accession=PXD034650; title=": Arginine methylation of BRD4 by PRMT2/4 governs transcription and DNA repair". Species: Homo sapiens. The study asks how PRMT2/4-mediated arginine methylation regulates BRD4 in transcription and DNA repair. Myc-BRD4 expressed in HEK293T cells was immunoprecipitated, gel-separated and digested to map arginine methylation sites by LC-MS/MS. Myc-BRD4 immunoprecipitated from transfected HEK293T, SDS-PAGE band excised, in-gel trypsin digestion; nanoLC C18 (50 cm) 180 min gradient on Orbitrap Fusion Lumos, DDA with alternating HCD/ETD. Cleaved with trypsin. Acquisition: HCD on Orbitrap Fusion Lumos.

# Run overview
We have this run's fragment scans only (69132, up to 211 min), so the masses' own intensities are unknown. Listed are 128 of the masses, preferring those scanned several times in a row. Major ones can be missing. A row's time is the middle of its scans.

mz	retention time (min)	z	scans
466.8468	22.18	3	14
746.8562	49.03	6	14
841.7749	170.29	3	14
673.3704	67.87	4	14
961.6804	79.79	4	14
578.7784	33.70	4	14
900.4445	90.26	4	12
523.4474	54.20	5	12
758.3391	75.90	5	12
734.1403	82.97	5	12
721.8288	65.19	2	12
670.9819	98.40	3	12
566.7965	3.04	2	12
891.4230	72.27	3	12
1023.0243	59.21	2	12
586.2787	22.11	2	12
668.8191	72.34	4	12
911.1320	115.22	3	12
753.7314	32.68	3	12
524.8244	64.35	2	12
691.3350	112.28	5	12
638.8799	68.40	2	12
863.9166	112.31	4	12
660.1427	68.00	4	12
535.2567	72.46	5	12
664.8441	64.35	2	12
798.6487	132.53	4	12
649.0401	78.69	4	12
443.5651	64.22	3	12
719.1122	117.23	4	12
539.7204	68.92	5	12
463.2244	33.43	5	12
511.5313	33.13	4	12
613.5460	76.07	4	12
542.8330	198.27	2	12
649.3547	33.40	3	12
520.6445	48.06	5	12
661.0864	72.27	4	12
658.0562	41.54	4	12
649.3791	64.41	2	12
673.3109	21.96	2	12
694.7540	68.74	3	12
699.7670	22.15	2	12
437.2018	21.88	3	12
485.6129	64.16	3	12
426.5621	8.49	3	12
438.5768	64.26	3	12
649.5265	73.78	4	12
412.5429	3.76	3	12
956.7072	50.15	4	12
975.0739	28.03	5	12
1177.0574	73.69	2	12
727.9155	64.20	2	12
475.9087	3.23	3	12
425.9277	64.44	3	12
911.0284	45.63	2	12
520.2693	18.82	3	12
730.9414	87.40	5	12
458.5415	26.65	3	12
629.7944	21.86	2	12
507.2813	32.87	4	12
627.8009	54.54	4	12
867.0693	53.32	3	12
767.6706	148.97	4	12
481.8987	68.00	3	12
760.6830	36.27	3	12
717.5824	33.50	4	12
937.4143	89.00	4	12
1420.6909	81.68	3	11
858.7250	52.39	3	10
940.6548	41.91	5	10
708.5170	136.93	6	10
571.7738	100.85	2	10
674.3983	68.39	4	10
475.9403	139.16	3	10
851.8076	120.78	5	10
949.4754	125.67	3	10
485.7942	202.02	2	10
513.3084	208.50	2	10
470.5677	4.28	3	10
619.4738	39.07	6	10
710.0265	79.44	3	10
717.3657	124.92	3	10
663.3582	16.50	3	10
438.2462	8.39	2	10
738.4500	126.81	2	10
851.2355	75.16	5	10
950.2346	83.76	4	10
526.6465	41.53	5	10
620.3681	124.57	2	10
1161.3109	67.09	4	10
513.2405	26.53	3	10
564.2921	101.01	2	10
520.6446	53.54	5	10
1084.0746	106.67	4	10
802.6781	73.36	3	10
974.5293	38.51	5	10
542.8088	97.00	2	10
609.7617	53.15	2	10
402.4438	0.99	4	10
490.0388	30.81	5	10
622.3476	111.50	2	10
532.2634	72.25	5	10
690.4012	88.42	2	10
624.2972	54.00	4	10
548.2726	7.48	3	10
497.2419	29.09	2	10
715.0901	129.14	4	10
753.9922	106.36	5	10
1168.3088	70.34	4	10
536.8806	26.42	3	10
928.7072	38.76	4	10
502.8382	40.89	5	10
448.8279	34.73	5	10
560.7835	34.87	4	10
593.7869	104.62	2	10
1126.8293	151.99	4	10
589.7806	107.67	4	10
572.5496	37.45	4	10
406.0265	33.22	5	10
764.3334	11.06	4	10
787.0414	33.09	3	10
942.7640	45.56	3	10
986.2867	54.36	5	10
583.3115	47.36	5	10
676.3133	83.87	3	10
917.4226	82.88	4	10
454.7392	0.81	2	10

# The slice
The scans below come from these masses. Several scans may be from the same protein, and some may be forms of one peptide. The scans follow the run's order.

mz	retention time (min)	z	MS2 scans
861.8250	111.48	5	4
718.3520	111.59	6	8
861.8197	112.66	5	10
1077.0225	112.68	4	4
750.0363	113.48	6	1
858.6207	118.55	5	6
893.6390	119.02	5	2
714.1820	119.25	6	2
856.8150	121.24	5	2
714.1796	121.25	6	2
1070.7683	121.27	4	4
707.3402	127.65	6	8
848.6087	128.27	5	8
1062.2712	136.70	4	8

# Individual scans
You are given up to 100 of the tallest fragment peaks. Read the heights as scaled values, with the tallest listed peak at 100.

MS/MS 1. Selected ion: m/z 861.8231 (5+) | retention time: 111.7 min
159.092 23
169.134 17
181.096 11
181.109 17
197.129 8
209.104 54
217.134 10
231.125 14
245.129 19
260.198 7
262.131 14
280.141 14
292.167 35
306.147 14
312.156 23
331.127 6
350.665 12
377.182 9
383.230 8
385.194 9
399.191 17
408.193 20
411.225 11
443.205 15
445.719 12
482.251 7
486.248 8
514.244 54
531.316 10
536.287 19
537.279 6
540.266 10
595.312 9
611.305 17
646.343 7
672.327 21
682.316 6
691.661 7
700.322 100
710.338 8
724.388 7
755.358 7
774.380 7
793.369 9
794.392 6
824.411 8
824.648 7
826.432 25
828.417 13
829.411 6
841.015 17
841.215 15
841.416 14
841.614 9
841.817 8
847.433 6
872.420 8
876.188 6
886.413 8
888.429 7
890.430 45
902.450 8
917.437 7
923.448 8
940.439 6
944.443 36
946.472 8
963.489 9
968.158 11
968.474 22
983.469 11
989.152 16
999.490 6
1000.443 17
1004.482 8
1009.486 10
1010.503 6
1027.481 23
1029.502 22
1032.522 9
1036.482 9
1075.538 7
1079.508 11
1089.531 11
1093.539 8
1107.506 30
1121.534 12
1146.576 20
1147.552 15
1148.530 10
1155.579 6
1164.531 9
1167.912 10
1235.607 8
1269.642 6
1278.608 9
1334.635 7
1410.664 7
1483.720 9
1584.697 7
Assignment: unidentified

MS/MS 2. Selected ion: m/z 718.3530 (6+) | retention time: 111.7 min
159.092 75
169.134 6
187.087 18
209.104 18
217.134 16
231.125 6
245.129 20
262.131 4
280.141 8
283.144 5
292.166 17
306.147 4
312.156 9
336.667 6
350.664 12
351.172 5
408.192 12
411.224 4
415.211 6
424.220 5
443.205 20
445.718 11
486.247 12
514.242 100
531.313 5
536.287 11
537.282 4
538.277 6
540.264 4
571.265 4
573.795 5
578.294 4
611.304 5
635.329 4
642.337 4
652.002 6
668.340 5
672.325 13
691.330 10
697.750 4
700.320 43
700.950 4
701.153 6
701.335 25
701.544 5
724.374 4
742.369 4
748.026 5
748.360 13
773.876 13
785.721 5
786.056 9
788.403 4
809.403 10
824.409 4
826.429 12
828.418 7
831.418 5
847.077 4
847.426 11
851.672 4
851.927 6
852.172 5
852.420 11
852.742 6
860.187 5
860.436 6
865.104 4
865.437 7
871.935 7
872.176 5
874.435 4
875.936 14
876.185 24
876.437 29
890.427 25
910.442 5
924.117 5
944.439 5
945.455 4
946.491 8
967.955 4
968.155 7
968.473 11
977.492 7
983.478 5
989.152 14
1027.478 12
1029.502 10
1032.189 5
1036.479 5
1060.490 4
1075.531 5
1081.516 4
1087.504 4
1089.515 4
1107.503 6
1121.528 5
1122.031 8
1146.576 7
Assignment: unknown

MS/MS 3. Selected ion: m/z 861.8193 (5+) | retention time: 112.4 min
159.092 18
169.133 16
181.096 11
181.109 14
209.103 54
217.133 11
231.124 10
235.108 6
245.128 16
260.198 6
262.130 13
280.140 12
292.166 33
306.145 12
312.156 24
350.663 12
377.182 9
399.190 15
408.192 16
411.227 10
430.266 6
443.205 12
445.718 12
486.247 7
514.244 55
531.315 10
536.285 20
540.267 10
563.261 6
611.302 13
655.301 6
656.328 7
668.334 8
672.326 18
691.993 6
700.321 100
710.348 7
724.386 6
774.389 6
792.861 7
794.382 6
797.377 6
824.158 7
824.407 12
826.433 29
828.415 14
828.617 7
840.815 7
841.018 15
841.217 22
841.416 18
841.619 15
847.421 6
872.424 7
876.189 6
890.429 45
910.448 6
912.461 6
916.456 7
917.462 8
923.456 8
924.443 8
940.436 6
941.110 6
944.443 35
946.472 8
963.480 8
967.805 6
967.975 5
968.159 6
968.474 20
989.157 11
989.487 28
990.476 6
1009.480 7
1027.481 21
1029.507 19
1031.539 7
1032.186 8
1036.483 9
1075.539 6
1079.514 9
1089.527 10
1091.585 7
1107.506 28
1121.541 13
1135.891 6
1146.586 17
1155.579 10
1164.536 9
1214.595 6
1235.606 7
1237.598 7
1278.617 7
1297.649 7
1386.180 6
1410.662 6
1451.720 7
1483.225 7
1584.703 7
Assignment: no confident match

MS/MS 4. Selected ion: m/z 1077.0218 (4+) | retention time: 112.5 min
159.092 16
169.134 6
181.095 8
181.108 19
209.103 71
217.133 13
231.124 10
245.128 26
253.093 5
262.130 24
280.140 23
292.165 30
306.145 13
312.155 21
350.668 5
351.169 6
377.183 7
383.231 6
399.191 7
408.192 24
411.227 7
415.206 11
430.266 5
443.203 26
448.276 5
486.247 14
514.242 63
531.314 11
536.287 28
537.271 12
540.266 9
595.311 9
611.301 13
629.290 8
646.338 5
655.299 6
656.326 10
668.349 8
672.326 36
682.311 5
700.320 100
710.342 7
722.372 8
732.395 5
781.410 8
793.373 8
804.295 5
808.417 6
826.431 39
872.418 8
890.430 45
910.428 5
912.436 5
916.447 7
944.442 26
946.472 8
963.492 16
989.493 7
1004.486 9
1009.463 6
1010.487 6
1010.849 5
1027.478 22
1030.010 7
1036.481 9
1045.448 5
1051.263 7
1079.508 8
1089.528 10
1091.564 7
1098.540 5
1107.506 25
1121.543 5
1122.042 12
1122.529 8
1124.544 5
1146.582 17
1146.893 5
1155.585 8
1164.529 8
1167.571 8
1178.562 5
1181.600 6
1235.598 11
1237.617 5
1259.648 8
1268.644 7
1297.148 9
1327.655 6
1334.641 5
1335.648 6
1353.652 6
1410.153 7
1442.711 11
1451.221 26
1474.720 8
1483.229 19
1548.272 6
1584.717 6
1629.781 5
Assignment: none found

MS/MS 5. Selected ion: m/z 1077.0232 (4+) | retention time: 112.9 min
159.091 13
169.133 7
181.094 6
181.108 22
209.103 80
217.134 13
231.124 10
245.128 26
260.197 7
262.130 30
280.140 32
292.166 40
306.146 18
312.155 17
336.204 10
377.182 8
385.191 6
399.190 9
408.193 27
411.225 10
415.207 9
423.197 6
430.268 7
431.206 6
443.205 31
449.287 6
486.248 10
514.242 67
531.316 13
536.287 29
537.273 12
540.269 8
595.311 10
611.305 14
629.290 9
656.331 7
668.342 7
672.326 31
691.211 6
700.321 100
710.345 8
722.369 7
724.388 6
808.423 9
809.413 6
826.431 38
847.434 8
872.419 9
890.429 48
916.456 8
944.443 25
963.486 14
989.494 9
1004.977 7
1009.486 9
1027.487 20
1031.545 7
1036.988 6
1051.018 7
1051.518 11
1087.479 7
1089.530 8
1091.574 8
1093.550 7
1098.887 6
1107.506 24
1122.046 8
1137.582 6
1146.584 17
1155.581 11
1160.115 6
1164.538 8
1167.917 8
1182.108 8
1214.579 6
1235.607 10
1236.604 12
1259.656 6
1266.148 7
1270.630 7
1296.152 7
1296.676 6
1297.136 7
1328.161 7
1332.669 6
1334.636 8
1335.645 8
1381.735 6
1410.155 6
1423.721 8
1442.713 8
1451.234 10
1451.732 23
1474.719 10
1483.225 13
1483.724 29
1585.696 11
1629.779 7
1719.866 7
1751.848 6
Assignment: HAAYAWPFYKPVD[Carbamidomethyl]VEALGLHDYC[Carbamidomethyl]DIIKHPMDM[Oxidation]STIK (0.10) or HAAYAWPFYKPVDVE[Carbamidomethyl]ALGLHDYC[Carbamidomethyl]DIIKHPMDM[Oxidation]STIK (0.05) or HAAYAWPFYKPVDVEALGLHDYC[Carbamidomethyl]DIIKH[Carbamidomethyl]PMDM[Oxidation]STIK (0.05) or HAAYAWPFYKPVDVEALGLHDYC[Carbamidomethyl]DIIK[Carbamidomethyl]HPMDM[Oxidation]STIK (0.05) or another sequence or form (0.75)
Source protein: Bromodomain-containing protein 4 (BRD4, O60885), if the peptide is right
Identified fragments (best match): b(6) 700.321 | b(2) 209.103 | b(5) 514.242 | b(3) 280.140 | a(6) 672.326 | b(4) 443.205 | b(3)-H2O 262.130 | int. PFYK 536.287 | int. PFY 408.193 | b(8) 944.443 | b(9) 1107.506 | a(2) 181.108 | int. AAY 306.146 | b(15)^3+ 611.305 | imm W 159.091 | y(5)-CH4SO 531.316 | b(10) M+1 1236.604 | b(29)^3+ 1155.581 | y(5) 595.311 | b(10) 1235.607 | a(5) 486.248 | b(7)^2+ 399.190 | a(4) 415.207 | y(6) 710.345 | b(15)^2+ 916.456 | int. AAYA 377.182 | y(4)-H2O 430.268 | y(2) 260.197 | b(19)^2+ 1093.550 | b(11) 1332.669 | int. WPF 431.206 | int. GLHD 423.197

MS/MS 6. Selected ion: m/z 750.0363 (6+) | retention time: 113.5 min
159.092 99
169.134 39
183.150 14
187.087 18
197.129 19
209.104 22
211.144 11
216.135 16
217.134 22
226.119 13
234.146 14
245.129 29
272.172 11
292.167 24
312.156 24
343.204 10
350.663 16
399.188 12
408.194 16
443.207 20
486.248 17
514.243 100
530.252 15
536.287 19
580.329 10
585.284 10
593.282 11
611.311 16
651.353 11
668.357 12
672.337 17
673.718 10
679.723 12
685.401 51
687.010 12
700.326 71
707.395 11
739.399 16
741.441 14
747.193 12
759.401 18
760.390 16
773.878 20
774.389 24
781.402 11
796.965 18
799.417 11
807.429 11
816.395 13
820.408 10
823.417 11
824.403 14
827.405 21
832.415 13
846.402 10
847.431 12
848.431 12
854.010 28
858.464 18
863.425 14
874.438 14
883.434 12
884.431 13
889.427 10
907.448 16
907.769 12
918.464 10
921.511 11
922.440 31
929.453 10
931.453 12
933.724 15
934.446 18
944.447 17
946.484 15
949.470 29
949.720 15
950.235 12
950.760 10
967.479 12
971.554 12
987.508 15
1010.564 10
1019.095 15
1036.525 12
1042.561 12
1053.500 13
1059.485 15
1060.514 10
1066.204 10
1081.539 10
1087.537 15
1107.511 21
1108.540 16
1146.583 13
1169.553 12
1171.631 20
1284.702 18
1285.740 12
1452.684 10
Assignment: HAAYAWPFYKPVDVEALGLHDYC[Carbamidomethyl]DIIKHPM[Oxidation]DM[Dioxidation]STIKSK (0.35) or another sequence or form (0.65)
Source protein: Bromodomain-containing protein 4 (BRD4, O60885), if the peptide is right
Identified fragments: b(5) 514.243 | imm W 159.092 | b(6) 700.326 | int. PVD 312.156 | b(2) 209.104 | y(20)^3+ 827.405 | b(9) 1107.511 | b(13)^2+ 773.878 | b(4) 443.207 | int. PFYK 536.287 | a(5) 486.248 | b(8) 944.447 | int. PFY 408.194 | int. PVDVEA 611.311 | y(2)-H2O 216.135 | b(6)^2+ 350.663 | y(28)^3+ 1087.537 | y(2) 234.146 | y(16)-H2O^2+ 967.479 | b(7)^2+ 399.188 | y(23)^3+ 907.769 | precursor-NH3^6+ 747.193 | b(14)^2+ 823.417 | y(10)^2+ 593.282 | y(21)^3+ 846.402

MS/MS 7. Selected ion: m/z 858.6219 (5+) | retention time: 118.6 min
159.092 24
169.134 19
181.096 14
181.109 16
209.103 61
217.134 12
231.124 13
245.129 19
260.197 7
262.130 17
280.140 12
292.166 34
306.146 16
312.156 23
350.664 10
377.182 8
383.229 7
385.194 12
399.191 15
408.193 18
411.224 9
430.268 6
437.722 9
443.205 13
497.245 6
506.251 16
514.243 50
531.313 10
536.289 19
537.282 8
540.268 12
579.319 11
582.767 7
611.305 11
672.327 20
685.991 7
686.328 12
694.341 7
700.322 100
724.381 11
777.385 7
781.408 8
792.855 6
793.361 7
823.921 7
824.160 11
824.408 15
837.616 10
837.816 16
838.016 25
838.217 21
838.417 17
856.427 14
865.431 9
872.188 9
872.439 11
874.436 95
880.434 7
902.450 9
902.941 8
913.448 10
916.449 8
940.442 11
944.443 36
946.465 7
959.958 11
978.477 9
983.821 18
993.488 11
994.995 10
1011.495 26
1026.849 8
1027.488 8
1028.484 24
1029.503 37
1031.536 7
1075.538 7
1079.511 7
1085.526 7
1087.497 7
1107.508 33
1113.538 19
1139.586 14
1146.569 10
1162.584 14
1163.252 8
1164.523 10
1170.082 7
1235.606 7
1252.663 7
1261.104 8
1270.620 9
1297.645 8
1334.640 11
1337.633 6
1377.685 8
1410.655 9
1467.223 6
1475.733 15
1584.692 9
Assignment: HAAYAWPFYKPVD[Carbamidomethyl]VEALGLHDYC[Carbamidomethyl]DIIKHPMDMSTIK (0.15) or HAAYAWPFYKPVDVE[Carbamidomethyl]ALGLHDYC[Carbamidomethyl]DIIKHPMDMSTIK (0.10) or another sequence or form (0.75)
Source protein: Bromodomain-containing protein 4 (BRD4, O60885), if the peptide is right
Identified fragments (best match): b(6) 700.322 | b(2) 209.103 | b(5) 514.243 | b(8) 944.443 | b(9) 1107.508 | imm W 159.092 | a(6) 672.327 | int. PFYK 536.289 | int. PFY 408.193 | b(3)-H2O 262.130 | int. AAY 306.146 | a(2) 181.109 | b(7)^2+ 399.191 | b(4) 443.205 | b(3) 280.140 | y(5) 579.319 | b(15)^3+ 611.305 | b(6)^2+ 350.664 | b(15)^2+ 916.449 | int. AAYA 377.182 | a(9) 1079.511 | y(2) 260.197 | y(6) 694.341 | b(10) 1235.606 | y(4)-H2O 430.268

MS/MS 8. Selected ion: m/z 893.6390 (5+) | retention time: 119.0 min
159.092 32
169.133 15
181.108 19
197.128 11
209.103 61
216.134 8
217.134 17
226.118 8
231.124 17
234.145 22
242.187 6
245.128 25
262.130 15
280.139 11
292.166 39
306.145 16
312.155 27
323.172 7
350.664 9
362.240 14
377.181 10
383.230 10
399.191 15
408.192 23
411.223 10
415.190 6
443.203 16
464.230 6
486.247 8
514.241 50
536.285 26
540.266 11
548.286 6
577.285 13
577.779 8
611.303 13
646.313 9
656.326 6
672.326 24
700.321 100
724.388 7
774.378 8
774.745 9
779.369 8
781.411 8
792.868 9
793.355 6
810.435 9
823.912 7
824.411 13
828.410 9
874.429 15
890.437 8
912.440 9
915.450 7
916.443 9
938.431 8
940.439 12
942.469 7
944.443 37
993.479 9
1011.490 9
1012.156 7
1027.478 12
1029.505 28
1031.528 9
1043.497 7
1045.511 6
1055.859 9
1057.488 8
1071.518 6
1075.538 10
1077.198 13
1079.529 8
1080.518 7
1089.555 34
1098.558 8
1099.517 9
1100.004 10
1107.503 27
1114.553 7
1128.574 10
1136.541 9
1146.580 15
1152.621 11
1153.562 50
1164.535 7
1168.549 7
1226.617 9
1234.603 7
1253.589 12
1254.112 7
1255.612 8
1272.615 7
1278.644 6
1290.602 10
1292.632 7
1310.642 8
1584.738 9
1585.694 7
Assignment: HAAYAWPFYKPVDVEALGLHDYC[Carbamidomethyl]DIIKHPMDM[Oxidation]STIKSK at M+1 (0.85) or HAAYAWPFYKPVDVEALGLHDYC[Carbamidomethyl]DIIKHPM[Oxidation]DMSTIKSK at M+1 (0.05)
Source protein: Bromodomain-containing protein 4 (BRD4, O60885)
Identified fragments (best match): b(6) 700.321 | b(2) 209.103 | y(10) 1153.562 | b(5) 514.241 | int. YK 292.166 | b(8) 944.443 | y(10)-CH4SO 1089.555 | imm W 159.092 | b(9) 1107.503 | int. PVD 312.155 | int. PFYK 536.285 | int. PF 245.128 | a(6) 672.326 | int. PFY 408.192 | y(2) 234.145 | a(2) 181.108 | int. PF-CO 217.134 | int. AAY 306.145 | b(4) 443.203 | int. PV-CO 169.133 | b(3)-H2O 262.130 | b(7)^2+ 399.191 | y(3) 362.240 | int. PVDVEA 611.303 | y(10)^2+ 577.285 | b(24)^3+ 940.439 | b(3) 280.139 | int. PV 197.128 | int. PVDVE 540.266 | int. AAYA 377.181 | int. PVDV 411.223 | b(6)^2+ 350.664 | y(7) 810.435 | a(8) 916.443 | y(11)-CH4SO 1226.617 | y(18)^2+ 1099.517 | y(26)^3+ 1011.490 | y(2)-H2O 216.134 | b(7)-H2O 779.369 | a(5) 486.247 | b(22)^2+ 1272.615 | int. IK 242.187

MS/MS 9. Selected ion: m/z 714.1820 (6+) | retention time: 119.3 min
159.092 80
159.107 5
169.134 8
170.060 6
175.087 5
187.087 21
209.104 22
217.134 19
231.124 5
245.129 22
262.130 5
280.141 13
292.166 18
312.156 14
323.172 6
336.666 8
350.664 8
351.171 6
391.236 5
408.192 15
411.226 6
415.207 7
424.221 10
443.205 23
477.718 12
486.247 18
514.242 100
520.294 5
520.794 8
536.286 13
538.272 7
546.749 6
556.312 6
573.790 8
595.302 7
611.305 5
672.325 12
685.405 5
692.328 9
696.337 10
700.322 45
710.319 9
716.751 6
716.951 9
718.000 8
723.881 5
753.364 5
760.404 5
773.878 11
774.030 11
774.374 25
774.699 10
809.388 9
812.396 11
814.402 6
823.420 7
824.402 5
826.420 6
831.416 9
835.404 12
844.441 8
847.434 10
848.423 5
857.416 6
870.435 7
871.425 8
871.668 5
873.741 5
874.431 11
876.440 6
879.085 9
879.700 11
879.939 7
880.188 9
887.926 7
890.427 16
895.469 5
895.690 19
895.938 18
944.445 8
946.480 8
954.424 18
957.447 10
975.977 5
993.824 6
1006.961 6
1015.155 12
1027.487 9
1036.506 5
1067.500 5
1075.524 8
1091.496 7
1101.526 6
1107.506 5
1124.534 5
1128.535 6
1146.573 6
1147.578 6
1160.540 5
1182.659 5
Assignment: HAAYAWPFYKPVDVEALGLH[Oxidation]DYC[Carbamidomethyl]DIIKHPM[Dioxidation]DMSTIK (0.15) or HAAYAWPFYKPVDVEALGLHDYC[Carbamidomethyl]DIIKHPM[Dioxidation]DM[Oxidation]STIK (0.15) or another sequence or form (0.70)
Source protein: Bromodomain-containing protein 4 (BRD4, O60885), if the peptide is right
Identified fragments (best match): b(5) 514.242 | imm W 159.092 | b(6) 700.322 | b(4) 443.205 | b(2) 209.104 | a(5) 486.247 | y(8) 954.424 | int. PFY 408.192 | int. PVD 312.156 | b(3) 280.141 | int. PFYK 536.286 | a(6) 672.325 | y(8)^2+ 477.718 | b(13)^2+ 773.878 | y(20)^3+ 812.396 | y(19)^3+ 774.699 | y(22)^3+ 879.085 | b(8) 944.445 | b(6)^2+ 350.664 | a(4) 415.207 | y(9) 1091.496 | b(14)^2+ 823.420 | b(15)^2+ 887.926 | int. PVDV 411.226 | b(14)-H2O^2+ 814.402 | b(9) 1107.506 | int. PVDVEA 611.305 | b(3)-H2O 262.130

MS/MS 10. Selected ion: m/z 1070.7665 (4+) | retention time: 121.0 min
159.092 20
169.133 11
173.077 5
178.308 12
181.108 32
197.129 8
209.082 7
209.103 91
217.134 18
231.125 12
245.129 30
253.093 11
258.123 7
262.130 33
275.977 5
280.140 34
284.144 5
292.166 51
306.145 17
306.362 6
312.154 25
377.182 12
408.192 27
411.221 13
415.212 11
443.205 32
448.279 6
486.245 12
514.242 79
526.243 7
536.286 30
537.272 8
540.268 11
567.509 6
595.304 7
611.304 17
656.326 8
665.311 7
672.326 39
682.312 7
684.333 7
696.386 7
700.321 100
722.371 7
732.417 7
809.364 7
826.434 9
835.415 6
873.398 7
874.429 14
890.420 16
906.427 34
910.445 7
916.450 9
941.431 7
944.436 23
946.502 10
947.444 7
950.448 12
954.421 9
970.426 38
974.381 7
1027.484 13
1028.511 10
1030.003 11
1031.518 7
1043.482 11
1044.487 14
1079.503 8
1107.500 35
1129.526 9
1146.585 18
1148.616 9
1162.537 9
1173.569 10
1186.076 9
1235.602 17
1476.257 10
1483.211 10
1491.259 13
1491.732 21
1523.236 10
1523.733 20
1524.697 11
Assignment: HAAYAWPFYKPVDVEALGLHDYC[Carbamidomethyl]DIIKHPM[Oxidation]DM[Dioxidation]STIK (0.40) or another sequence or form (0.60)
Source protein: Bromodomain-containing protein 4 (BRD4, O60885), if the peptide is right
Identified fragments: b(6) 700.321 | b(2) 209.103 | b(5) 514.242 | int. YK 292.166 | a(6) 672.326 | y(8) 970.426 | b(9) 1107.500 | b(3) 280.140 | y(8)-CH4SO 906.427 | b(3)-H2O 262.130 | b(4) 443.205 | a(2) 181.108 | int. PFYK 536.286 | int. PF 245.129 | int. PFY 408.192 | int. PVD 312.154 | b(8) 944.436 | imm W 159.092 | b(26)^2+ M+1 1523.733 | int. PF-CO 217.134 | y(5) 611.304 | int. AAY 306.145 | b(10) 1235.602 | y(9)-CH4SO M+1 1044.487 | y(15)^2+ 950.448 | a(5) 486.245 | int. AAYA 377.182 | int. HD 253.093 | int. PVDVE 540.268 | a(4) 415.212 | int. PV-CO 169.133 | y(9)-CH4SO 1043.482 | b(26)^2+ 1523.236 | a(8) 916.450 | int. PV 197.129 | y(12)-H2O^2+ 722.371 | int. AW 258.123 | y(15)-H2O^2+ 941.431 | b(6)-H2O 682.312 | y(4) 448.279

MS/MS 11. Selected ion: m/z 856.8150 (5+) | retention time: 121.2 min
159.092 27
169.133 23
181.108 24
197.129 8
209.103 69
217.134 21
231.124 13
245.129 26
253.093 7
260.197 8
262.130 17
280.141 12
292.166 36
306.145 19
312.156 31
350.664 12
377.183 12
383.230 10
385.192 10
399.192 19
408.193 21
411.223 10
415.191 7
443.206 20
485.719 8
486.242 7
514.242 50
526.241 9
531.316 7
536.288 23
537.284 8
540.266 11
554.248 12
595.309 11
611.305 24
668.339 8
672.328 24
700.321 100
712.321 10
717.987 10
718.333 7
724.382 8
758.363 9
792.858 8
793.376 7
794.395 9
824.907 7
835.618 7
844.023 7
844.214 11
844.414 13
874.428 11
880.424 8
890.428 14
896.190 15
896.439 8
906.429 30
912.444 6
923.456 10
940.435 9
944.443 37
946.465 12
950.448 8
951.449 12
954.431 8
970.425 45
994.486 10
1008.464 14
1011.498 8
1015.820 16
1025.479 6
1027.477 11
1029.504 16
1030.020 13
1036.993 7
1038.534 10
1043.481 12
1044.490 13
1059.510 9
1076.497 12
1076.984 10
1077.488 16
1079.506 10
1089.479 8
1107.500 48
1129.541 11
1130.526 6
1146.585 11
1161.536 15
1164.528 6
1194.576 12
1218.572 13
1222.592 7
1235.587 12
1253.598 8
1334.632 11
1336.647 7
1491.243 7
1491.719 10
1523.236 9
Assignment: HAAYAWPFYKPVDVEALGLHDYC[Carbamidomethyl]DIIKHPM[Oxidation]DM[Dioxidation]STIK (0.85) or another sequence or form (0.15)
Source protein: Bromodomain-containing protein 4 (BRD4, O60885)
Identified fragments: b(6) 700.321 | b(2) 209.103 | b(5) 514.242 | b(9) 1107.500 | y(8) 970.425 | b(8) 944.443 | int. YK 292.166 | int. PVD 312.156 | y(8)-CH4SO 906.429 | imm W 159.092 | int. PF 245.129 | a(6) 672.328 | a(2) 181.108 | y(5) 611.305 | int. PFYK 536.288 | int. PV-CO 169.133 | int. PFY 408.193 | int. PF-CO 217.134 | b(4) 443.206 | b(7)^2+ 399.192 | int. AAY 306.145 | b(3)-H2O 262.130 | b(26)^3+ 1015.820 | y(19)^2+ 1161.536 | b(10)-NH3 1218.572 | y(9)-CH4SO M+1 1044.490 | y(17)^2+ 1076.497 | b(6)^2+ 350.664 | y(9)-CH4SO 1043.481 | b(10) 1235.587 | b(9)^2+ 554.248 | int. AAYA 377.183 | b(3) 280.141 | int. PVDVE 540.266 | y(19)-CH4SO^2+ 1129.541 | int. PVDV 411.223 | y(17)^3+ 717.987 | a(9) 1079.506 | b(16)^2+ 923.456 | b(26)^2+ 1523.236 | b(24)^3+ 940.435 | b(21)^3+ 794.395 | y(15)^2+ 950.448 | y(21)^2+ 1253.598 | b(9)-H2O 1089.479 | int. PV 197.129 | y(2) 260.197 | y(8)^2+ 485.719 | int. HD 253.093

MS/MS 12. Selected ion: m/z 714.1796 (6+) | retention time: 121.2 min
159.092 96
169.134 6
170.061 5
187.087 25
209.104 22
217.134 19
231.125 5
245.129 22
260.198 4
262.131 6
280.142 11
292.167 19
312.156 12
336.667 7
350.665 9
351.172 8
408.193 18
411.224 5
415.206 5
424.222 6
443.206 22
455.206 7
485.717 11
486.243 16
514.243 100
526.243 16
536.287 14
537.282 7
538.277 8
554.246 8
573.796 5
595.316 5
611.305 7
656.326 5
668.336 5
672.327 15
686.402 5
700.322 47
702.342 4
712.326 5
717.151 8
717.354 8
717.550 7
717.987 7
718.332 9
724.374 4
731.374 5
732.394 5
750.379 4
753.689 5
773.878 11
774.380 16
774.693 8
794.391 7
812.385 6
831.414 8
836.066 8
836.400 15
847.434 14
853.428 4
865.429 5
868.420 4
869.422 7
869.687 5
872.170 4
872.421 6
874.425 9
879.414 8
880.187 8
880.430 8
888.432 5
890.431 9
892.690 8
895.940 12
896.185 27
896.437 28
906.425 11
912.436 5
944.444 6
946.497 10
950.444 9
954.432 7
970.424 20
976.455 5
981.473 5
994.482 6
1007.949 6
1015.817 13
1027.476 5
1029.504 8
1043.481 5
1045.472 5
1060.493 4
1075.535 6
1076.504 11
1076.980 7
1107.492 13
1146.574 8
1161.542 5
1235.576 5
Same neutral mass as scan 11, in a different charge state and at about the same time. Recurring here: that scan's b(26)^3+, y(2), y(5), y(8), y(8)^2+, y(15)^2+, y(17)^3+ and y(19)^2+.
Assignment: HAAYAWPFYKPVDVEALGLHDYC[Carbamidomethyl]DIIKHPM[Oxidation]DM[Dioxidation]STIK (0.85) or another sequence or form (0.15)
Source protein: Bromodomain-containing protein 4 (BRD4, O60885)
Identified fragments: b(5) 514.243 | imm W 159.092 | b(6) 700.322 | int. PF 245.129 | b(4) 443.206 | b(2) 209.104 | y(8) 970.424 | int. PF-CO 217.134 | int. YK 292.167 | int. PFY 408.193 | b(13)^2+ M+1 774.380 | a(5) 486.243 | y(21)^3+ M+1 836.400 | a(6) 672.327 | int. PFYK 536.287 | b(26)^3+ 1015.817 | b(9) 1107.492 | int. PVD 312.156 | b(13)^2+ 773.878 | y(8)-CH4SO 906.425 | y(8)^2+ 485.717 | b(3) 280.142 | y(15)^2+ 950.444 | b(6)^2+ 350.665 | y(21)^3+ 836.066 | y(19)^3+ 774.693 | b(15)-NH3^2+ 879.414 | y(5) 611.305 | b(21)^3+ 794.391 | y(17)^3+ 717.987 | b(3)-H2O 262.131 | y(20)^3+ 812.385 | y(16)^2+ 1007.949 | b(8) 944.444 | int. PVDV 411.224 | y(19)^2+ 1161.542 | y(12)^2+ 731.374 | y(9)-CH4SO 1043.481 | y(2) 260.198

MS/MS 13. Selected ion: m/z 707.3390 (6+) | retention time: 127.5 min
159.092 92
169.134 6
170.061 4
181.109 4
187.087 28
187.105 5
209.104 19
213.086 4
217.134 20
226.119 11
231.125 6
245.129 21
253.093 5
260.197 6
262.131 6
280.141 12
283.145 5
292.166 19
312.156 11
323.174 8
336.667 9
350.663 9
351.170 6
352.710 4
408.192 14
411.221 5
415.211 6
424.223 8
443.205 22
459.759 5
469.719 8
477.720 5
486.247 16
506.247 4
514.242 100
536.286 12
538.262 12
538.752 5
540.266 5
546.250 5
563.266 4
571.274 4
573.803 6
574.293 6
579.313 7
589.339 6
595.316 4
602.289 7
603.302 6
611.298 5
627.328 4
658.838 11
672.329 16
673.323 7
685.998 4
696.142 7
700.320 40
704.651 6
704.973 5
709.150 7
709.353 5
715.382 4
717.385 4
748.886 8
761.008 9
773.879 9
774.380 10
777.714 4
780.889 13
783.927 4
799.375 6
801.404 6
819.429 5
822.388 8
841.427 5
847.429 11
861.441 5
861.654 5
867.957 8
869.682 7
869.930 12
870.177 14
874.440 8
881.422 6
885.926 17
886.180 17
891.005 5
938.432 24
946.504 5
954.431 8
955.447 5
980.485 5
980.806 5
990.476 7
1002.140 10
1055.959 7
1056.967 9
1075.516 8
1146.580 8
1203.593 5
Assignment: HAAYAWPFYKPVDVEALGLHDYC[Trioxidation]DIIKHPM[Oxidation]DMSTIK (0.20) or HAAYAWPFYKPVDVEALGLHDYC[Trioxidation]DIIKHPMDM[Oxidation]STIK (0.15) or another sequence or form (0.65)
Source protein: Bromodomain-containing protein 4 (BRD4, O60885), if the peptide is right
Identified fragments (best match): b(5) 514.242 | imm W 159.092 | b(6) 700.320 | y(8) 938.432 | b(4) 443.205 | int. PF 245.129 | int. PF-CO 217.134 | b(2) 209.104 | int. YK 292.166 | a(5) 486.247 | a(6) 672.329 | int. PFY 408.192 | b(3) 280.141 | int. PFYK 536.286 | int. PVD 312.156 | y(11)^2+ 658.838 | y(26)^3+ 1002.140 | b(13)^2+ M+1 774.380 | b(6)^2+ 350.663 | b(13)^2+ 773.879 | y(19)^3+ 761.008 | y(8)^2+ 469.719 | y(8)-CH4SO 874.440 | y(21)^3+ 822.388 | y(10)^2+ 602.289 | y(17)^2+ 1055.959 | y(5) 579.313 | b(3)-H2O 262.131 | y(2) 260.197 | a(4) 415.211 | int. HD 253.093 | int. PVDVE 540.266 | y(10) 1203.593 | int. PVDV 411.221 | y(12)^2+ 715.382 | a(2) 181.109

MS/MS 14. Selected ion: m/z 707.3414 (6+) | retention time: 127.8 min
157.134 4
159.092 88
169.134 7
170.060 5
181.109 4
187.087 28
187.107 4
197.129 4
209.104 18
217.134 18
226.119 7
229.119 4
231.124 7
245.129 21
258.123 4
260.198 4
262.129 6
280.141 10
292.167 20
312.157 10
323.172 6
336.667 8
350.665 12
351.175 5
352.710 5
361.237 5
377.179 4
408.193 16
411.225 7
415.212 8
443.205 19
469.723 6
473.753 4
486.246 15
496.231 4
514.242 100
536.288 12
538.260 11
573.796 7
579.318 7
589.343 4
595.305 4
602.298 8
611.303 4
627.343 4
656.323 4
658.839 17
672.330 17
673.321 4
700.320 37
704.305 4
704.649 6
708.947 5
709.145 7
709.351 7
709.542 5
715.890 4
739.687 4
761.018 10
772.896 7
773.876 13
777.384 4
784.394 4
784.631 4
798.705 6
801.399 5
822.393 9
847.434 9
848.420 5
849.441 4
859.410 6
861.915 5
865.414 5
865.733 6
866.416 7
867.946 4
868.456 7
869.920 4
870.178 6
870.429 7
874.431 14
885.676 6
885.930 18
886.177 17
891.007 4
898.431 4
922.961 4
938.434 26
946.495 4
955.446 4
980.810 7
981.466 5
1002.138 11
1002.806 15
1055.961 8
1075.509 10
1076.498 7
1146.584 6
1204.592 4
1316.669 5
Against scan 12, the neutral mass is about 41.03 Da lighter. The peaks in common include scan 12's b(2), b(3), b(4), b(5), b(6), b(6)^2+, b(13)^2+ and y(2). Moved by the same mass, divided by the ion's charge: that scan's y(17)^3+ to 704.305, y(19)^3+ to 761.018, y(20)^3+ to 798.705, y(21)^3+ to 822.393.
Assignment: HAAYAWPFYKPVDVEALGLHDYC[Trioxidation]DIIKHPM[Oxidation]DMSTIK (0.65) or HAAYAWPFYKPVDVEALGLHDYC[Trioxidation]DIIKHPMDM[Oxidation]STIK (0.15) or another sequence or form (0.20)
Source protein: Bromodomain-containing protein 4 (BRD4, O60885), if the peptide is right
Identified fragments (best match): b(5) 514.242 | imm W 159.092 | b(6) 700.320 | y(8) 938.434 | int. PF 245.129 | int. YK 292.167 | b(4) 443.205 | b(2) 209.104 | int. PF-CO 217.134 | a(6) 672.330 | y(11)^2+ 658.839 | int. PFY 408.193 | a(5) 486.246 | y(8)-CH4SO 874.431 | b(13)^2+ 773.876 | b(6)^2+ 350.665 | int. PFYK 536.288 | y(26)^3+ 1002.138 | b(3) 280.141 | y(9) 1075.509 | int. PVD 312.157 | y(19)^3+ 761.018 | y(21)^3+ 822.393 | y(17)^2+ 1055.961 | y(10)^2+ 602.298 | a(4) 415.212 | int. PV-CO 169.134 | y(13)^2+ 772.896 | int. PVDV 411.225 | y(5) 579.318 | y(8)^2+ 469.723 | b(3)-H2O 262.129 | y(20)^3+ 798.705 | y(11) 1316.669 | y(22)^3+ 865.414 | int. PVDVEA 611.303 | y(7)-CH4SO 777.384 | y(23)^3+ 898.431 | b(5)-H2O 496.231 | int. AW 258.123 | y(17)^3+ 704.305 | y(2) 260.198 | a(2) 181.109 | int. VE 229.119 | int. PV 197.129

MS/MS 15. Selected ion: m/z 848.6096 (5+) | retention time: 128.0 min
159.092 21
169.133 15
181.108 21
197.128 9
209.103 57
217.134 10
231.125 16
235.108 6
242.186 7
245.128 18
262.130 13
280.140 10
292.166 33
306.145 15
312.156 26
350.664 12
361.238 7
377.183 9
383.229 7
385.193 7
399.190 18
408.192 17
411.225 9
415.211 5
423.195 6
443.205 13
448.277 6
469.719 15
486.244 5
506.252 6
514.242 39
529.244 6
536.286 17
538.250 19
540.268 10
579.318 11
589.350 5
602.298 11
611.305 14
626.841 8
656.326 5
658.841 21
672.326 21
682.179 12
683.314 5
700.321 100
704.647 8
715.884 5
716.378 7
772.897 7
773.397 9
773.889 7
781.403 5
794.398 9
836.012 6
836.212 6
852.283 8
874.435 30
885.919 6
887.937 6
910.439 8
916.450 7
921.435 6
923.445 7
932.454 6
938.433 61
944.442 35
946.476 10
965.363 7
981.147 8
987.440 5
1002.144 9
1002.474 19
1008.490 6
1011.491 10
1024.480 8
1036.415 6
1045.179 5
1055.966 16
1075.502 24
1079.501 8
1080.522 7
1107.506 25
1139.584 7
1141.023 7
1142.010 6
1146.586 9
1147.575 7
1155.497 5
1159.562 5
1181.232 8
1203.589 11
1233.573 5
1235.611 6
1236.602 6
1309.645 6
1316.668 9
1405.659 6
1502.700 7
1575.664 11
Relative to scan 12, this peptide measures about 41.02 Da lighter. Shared peaks include that scan's b(4), b(5), b(6), b(6)^2+, b(8), b(9), b(13)^2+ and b(21)^3+. Shifted by that mass, divided by the ion's charge: scan 12's y(16)^2+ to 987.440, y(19)^2+ to 1141.023.
Assignment: HAAYAWPFYKPVDVEALGLHDYC[Trioxidation]DIIKHPM[Oxidation]DMSTIK (0.80) or HAAYAWPFYKPVDVEALGLHDYC[Trioxidation]DIIKHPMDM[Oxidation]STIK (0.05) or another sequence or form (0.15)
Source protein: Bromodomain-containing protein 4 (BRD4, O60885)
Identified fragments (best match): b(6) 700.321 | y(8) 938.433 | b(2) 209.103 | b(5) 514.242 | b(8) 944.442 | int. YK 292.166 | y(8)-CH4SO 874.435 | int. PVD 312.156 | b(9) 1107.506 | y(9) 1075.502 | imm W 159.092 | y(11)^2+ 658.841 | a(2) 181.108 | a(6) 672.326 | y(9)^2+ 538.250 | y(26)^3+ M+1 1002.474 | b(7)^2+ 399.190 | int. PF 245.128 | int. PFY 408.192 | int. PFYK 536.286 | y(17)^2+ 1055.966 | y(8)^2+ 469.719 | int. PV-CO 169.133 | int. AAY 306.145 | int. PVDVEA 611.305 | b(4) 443.205 | b(3)-H2O 262.130 | b(6)^2+ 350.664 | y(5) 579.318 | y(10)^2+ 602.298 | y(10) 1203.589 | int. PF-CO 217.134 | y(9)-CH4SO 1011.491 | b(3) 280.140 | int. PVDVE 540.268 | y(11) 1316.668 | b(21)^3+ 794.398 | int. PV 197.128 | y(13)^2+ M+1 773.397 | y(26)^3+ 1002.144 | int. AAYA 377.183 | int. PVDV 411.225 | y(11)-CH4SO^2+ 626.841 | b(16)^2+ 923.445 | b(13)^2+ 773.889 | a(8) 916.450 | y(10)-CH4SO 1139.584 | y(2)-H2O 242.186 | y(13)^2+ 772.897 | y(26)^2+ 1502.700 | y(19)^2+ 1141.023 | b(15)^2+ 887.937 | y(4) 448.277 | y(9)-H2O^2+ 529.244 | int. AY 235.108 | b(10) 1235.611 | y(9)-CH4SO^2+ 506.252 | a(4) 415.211 | y(16)^2+ 987.440 | a(5) 486.244

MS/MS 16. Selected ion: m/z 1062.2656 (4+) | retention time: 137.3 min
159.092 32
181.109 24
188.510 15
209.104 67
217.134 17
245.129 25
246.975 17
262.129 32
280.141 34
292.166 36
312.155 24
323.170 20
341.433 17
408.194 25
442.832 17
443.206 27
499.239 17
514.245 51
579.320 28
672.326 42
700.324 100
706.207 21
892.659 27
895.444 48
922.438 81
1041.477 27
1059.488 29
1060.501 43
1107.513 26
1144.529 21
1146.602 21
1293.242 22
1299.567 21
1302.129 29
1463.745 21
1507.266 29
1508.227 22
Assignment: HAAYAWPFYKPVDVEALGLHDYC[Carbamidomethyl]DIIK[Methyl]HPMDMSTIK (0.45) or HAAYAWPFYK[Methyl]PVDVEALGLHDYC[Carbamidomethyl]DIIKHPMDMSTIK (0.45)
Source protein: Bromodomain-containing protein 4 (BRD4, O60885)
Identified fragments (best match): b(6) 700.324 | y(8) 922.438 | b(2) 209.104 | b(5) 514.245 | a(6) 672.326 | int. YK 292.166 | b(3) 280.141 | imm W 159.092 | b(3)-H2O 262.129 | y(9) 1059.488 | y(5) 579.320 | y(9)-H2O 1041.477 | b(4) 443.206 | b(9) 1107.513 | int. PF 245.129 | int. PFY 408.194 | a(2) 181.109 | int. PVD 312.155 | int. PF-CO 217.134

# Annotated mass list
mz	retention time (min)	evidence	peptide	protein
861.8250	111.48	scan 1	unlabelled	-
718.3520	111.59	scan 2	unlabelled	-
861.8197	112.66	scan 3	unlabelled	-
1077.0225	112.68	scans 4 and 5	HAAYAWPFYKPVD[Carbamidomethyl]VEALGLHDYC[Carbamidomethyl]DIIKHPMDM[Oxidation]STIK (only a guess)	BRD4, if the peptide is right
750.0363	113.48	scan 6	HAAYAWPFYKPVDVEALGLHDYC[Carbamidomethyl]DIIKHPM[Oxidation]DM[Dioxidation]STIKSK (only a guess)	BRD4, if the peptide is right
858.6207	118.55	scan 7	HAAYAWPFYKPVD[Carbamidomethyl]VEALGLHDYC[Carbamidomethyl]DIIKHPMDMSTIK (only a guess)	BRD4, if the peptide is right
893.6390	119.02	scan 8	HAAYAWPFYKPVDVEALGLHDYC[Carbamidomethyl]DIIKHPMDM[Oxidation]STIKSK at M+1 (site uncertain)	BRD4
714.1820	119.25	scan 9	HAAYAWPFYKPVDVEALGLH[Oxidation]DYC[Carbamidomethyl]DIIKHPM[Dioxidation]DMSTIK (only a guess)	BRD4, if the peptide is right
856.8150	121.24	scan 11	HAAYAWPFYKPVDVEALGLHDYC[Carbamidomethyl]DIIKHPM[Oxidation]DM[Dioxidation]STIK	BRD4
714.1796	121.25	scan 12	HAAYAWPFYKPVDVEALGLHDYC[Carbamidomethyl]DIIKHPM[Oxidation]DM[Dioxidation]STIK	BRD4
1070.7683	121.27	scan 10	HAAYAWPFYKPVDVEALGLHDYC[Carbamidomethyl]DIIKHPM[Oxidation]DM[Dioxidation]STIK (only a guess)	BRD4, if the peptide is right
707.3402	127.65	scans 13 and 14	HAAYAWPFYKPVDVEALGLHDYC[Trioxidation]DIIKHPM[Oxidation]DMSTIK (uncertain)	BRD4, if the peptide is right
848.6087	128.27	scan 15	HAAYAWPFYKPVDVEALGLHDYC[Trioxidation]DIIKHPM[Oxidation]DMSTIK (site uncertain)	BRD4
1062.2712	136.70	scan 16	HAAYAWPFYKPVDVEALGLHDYC[Carbamidomethyl]DIIK[Methyl]HPMDMSTIK (site uncertain)	BRD4

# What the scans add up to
- Scans 8, 11, 12, 15 and 16: 2 peptides of Bromodomain-containing protein 4 (BRD4, O60885). These scans cover residues 369-406 of its 1362 residues. Scans 5, 6, 7, 9, 10, 13 and 14 may belong here too.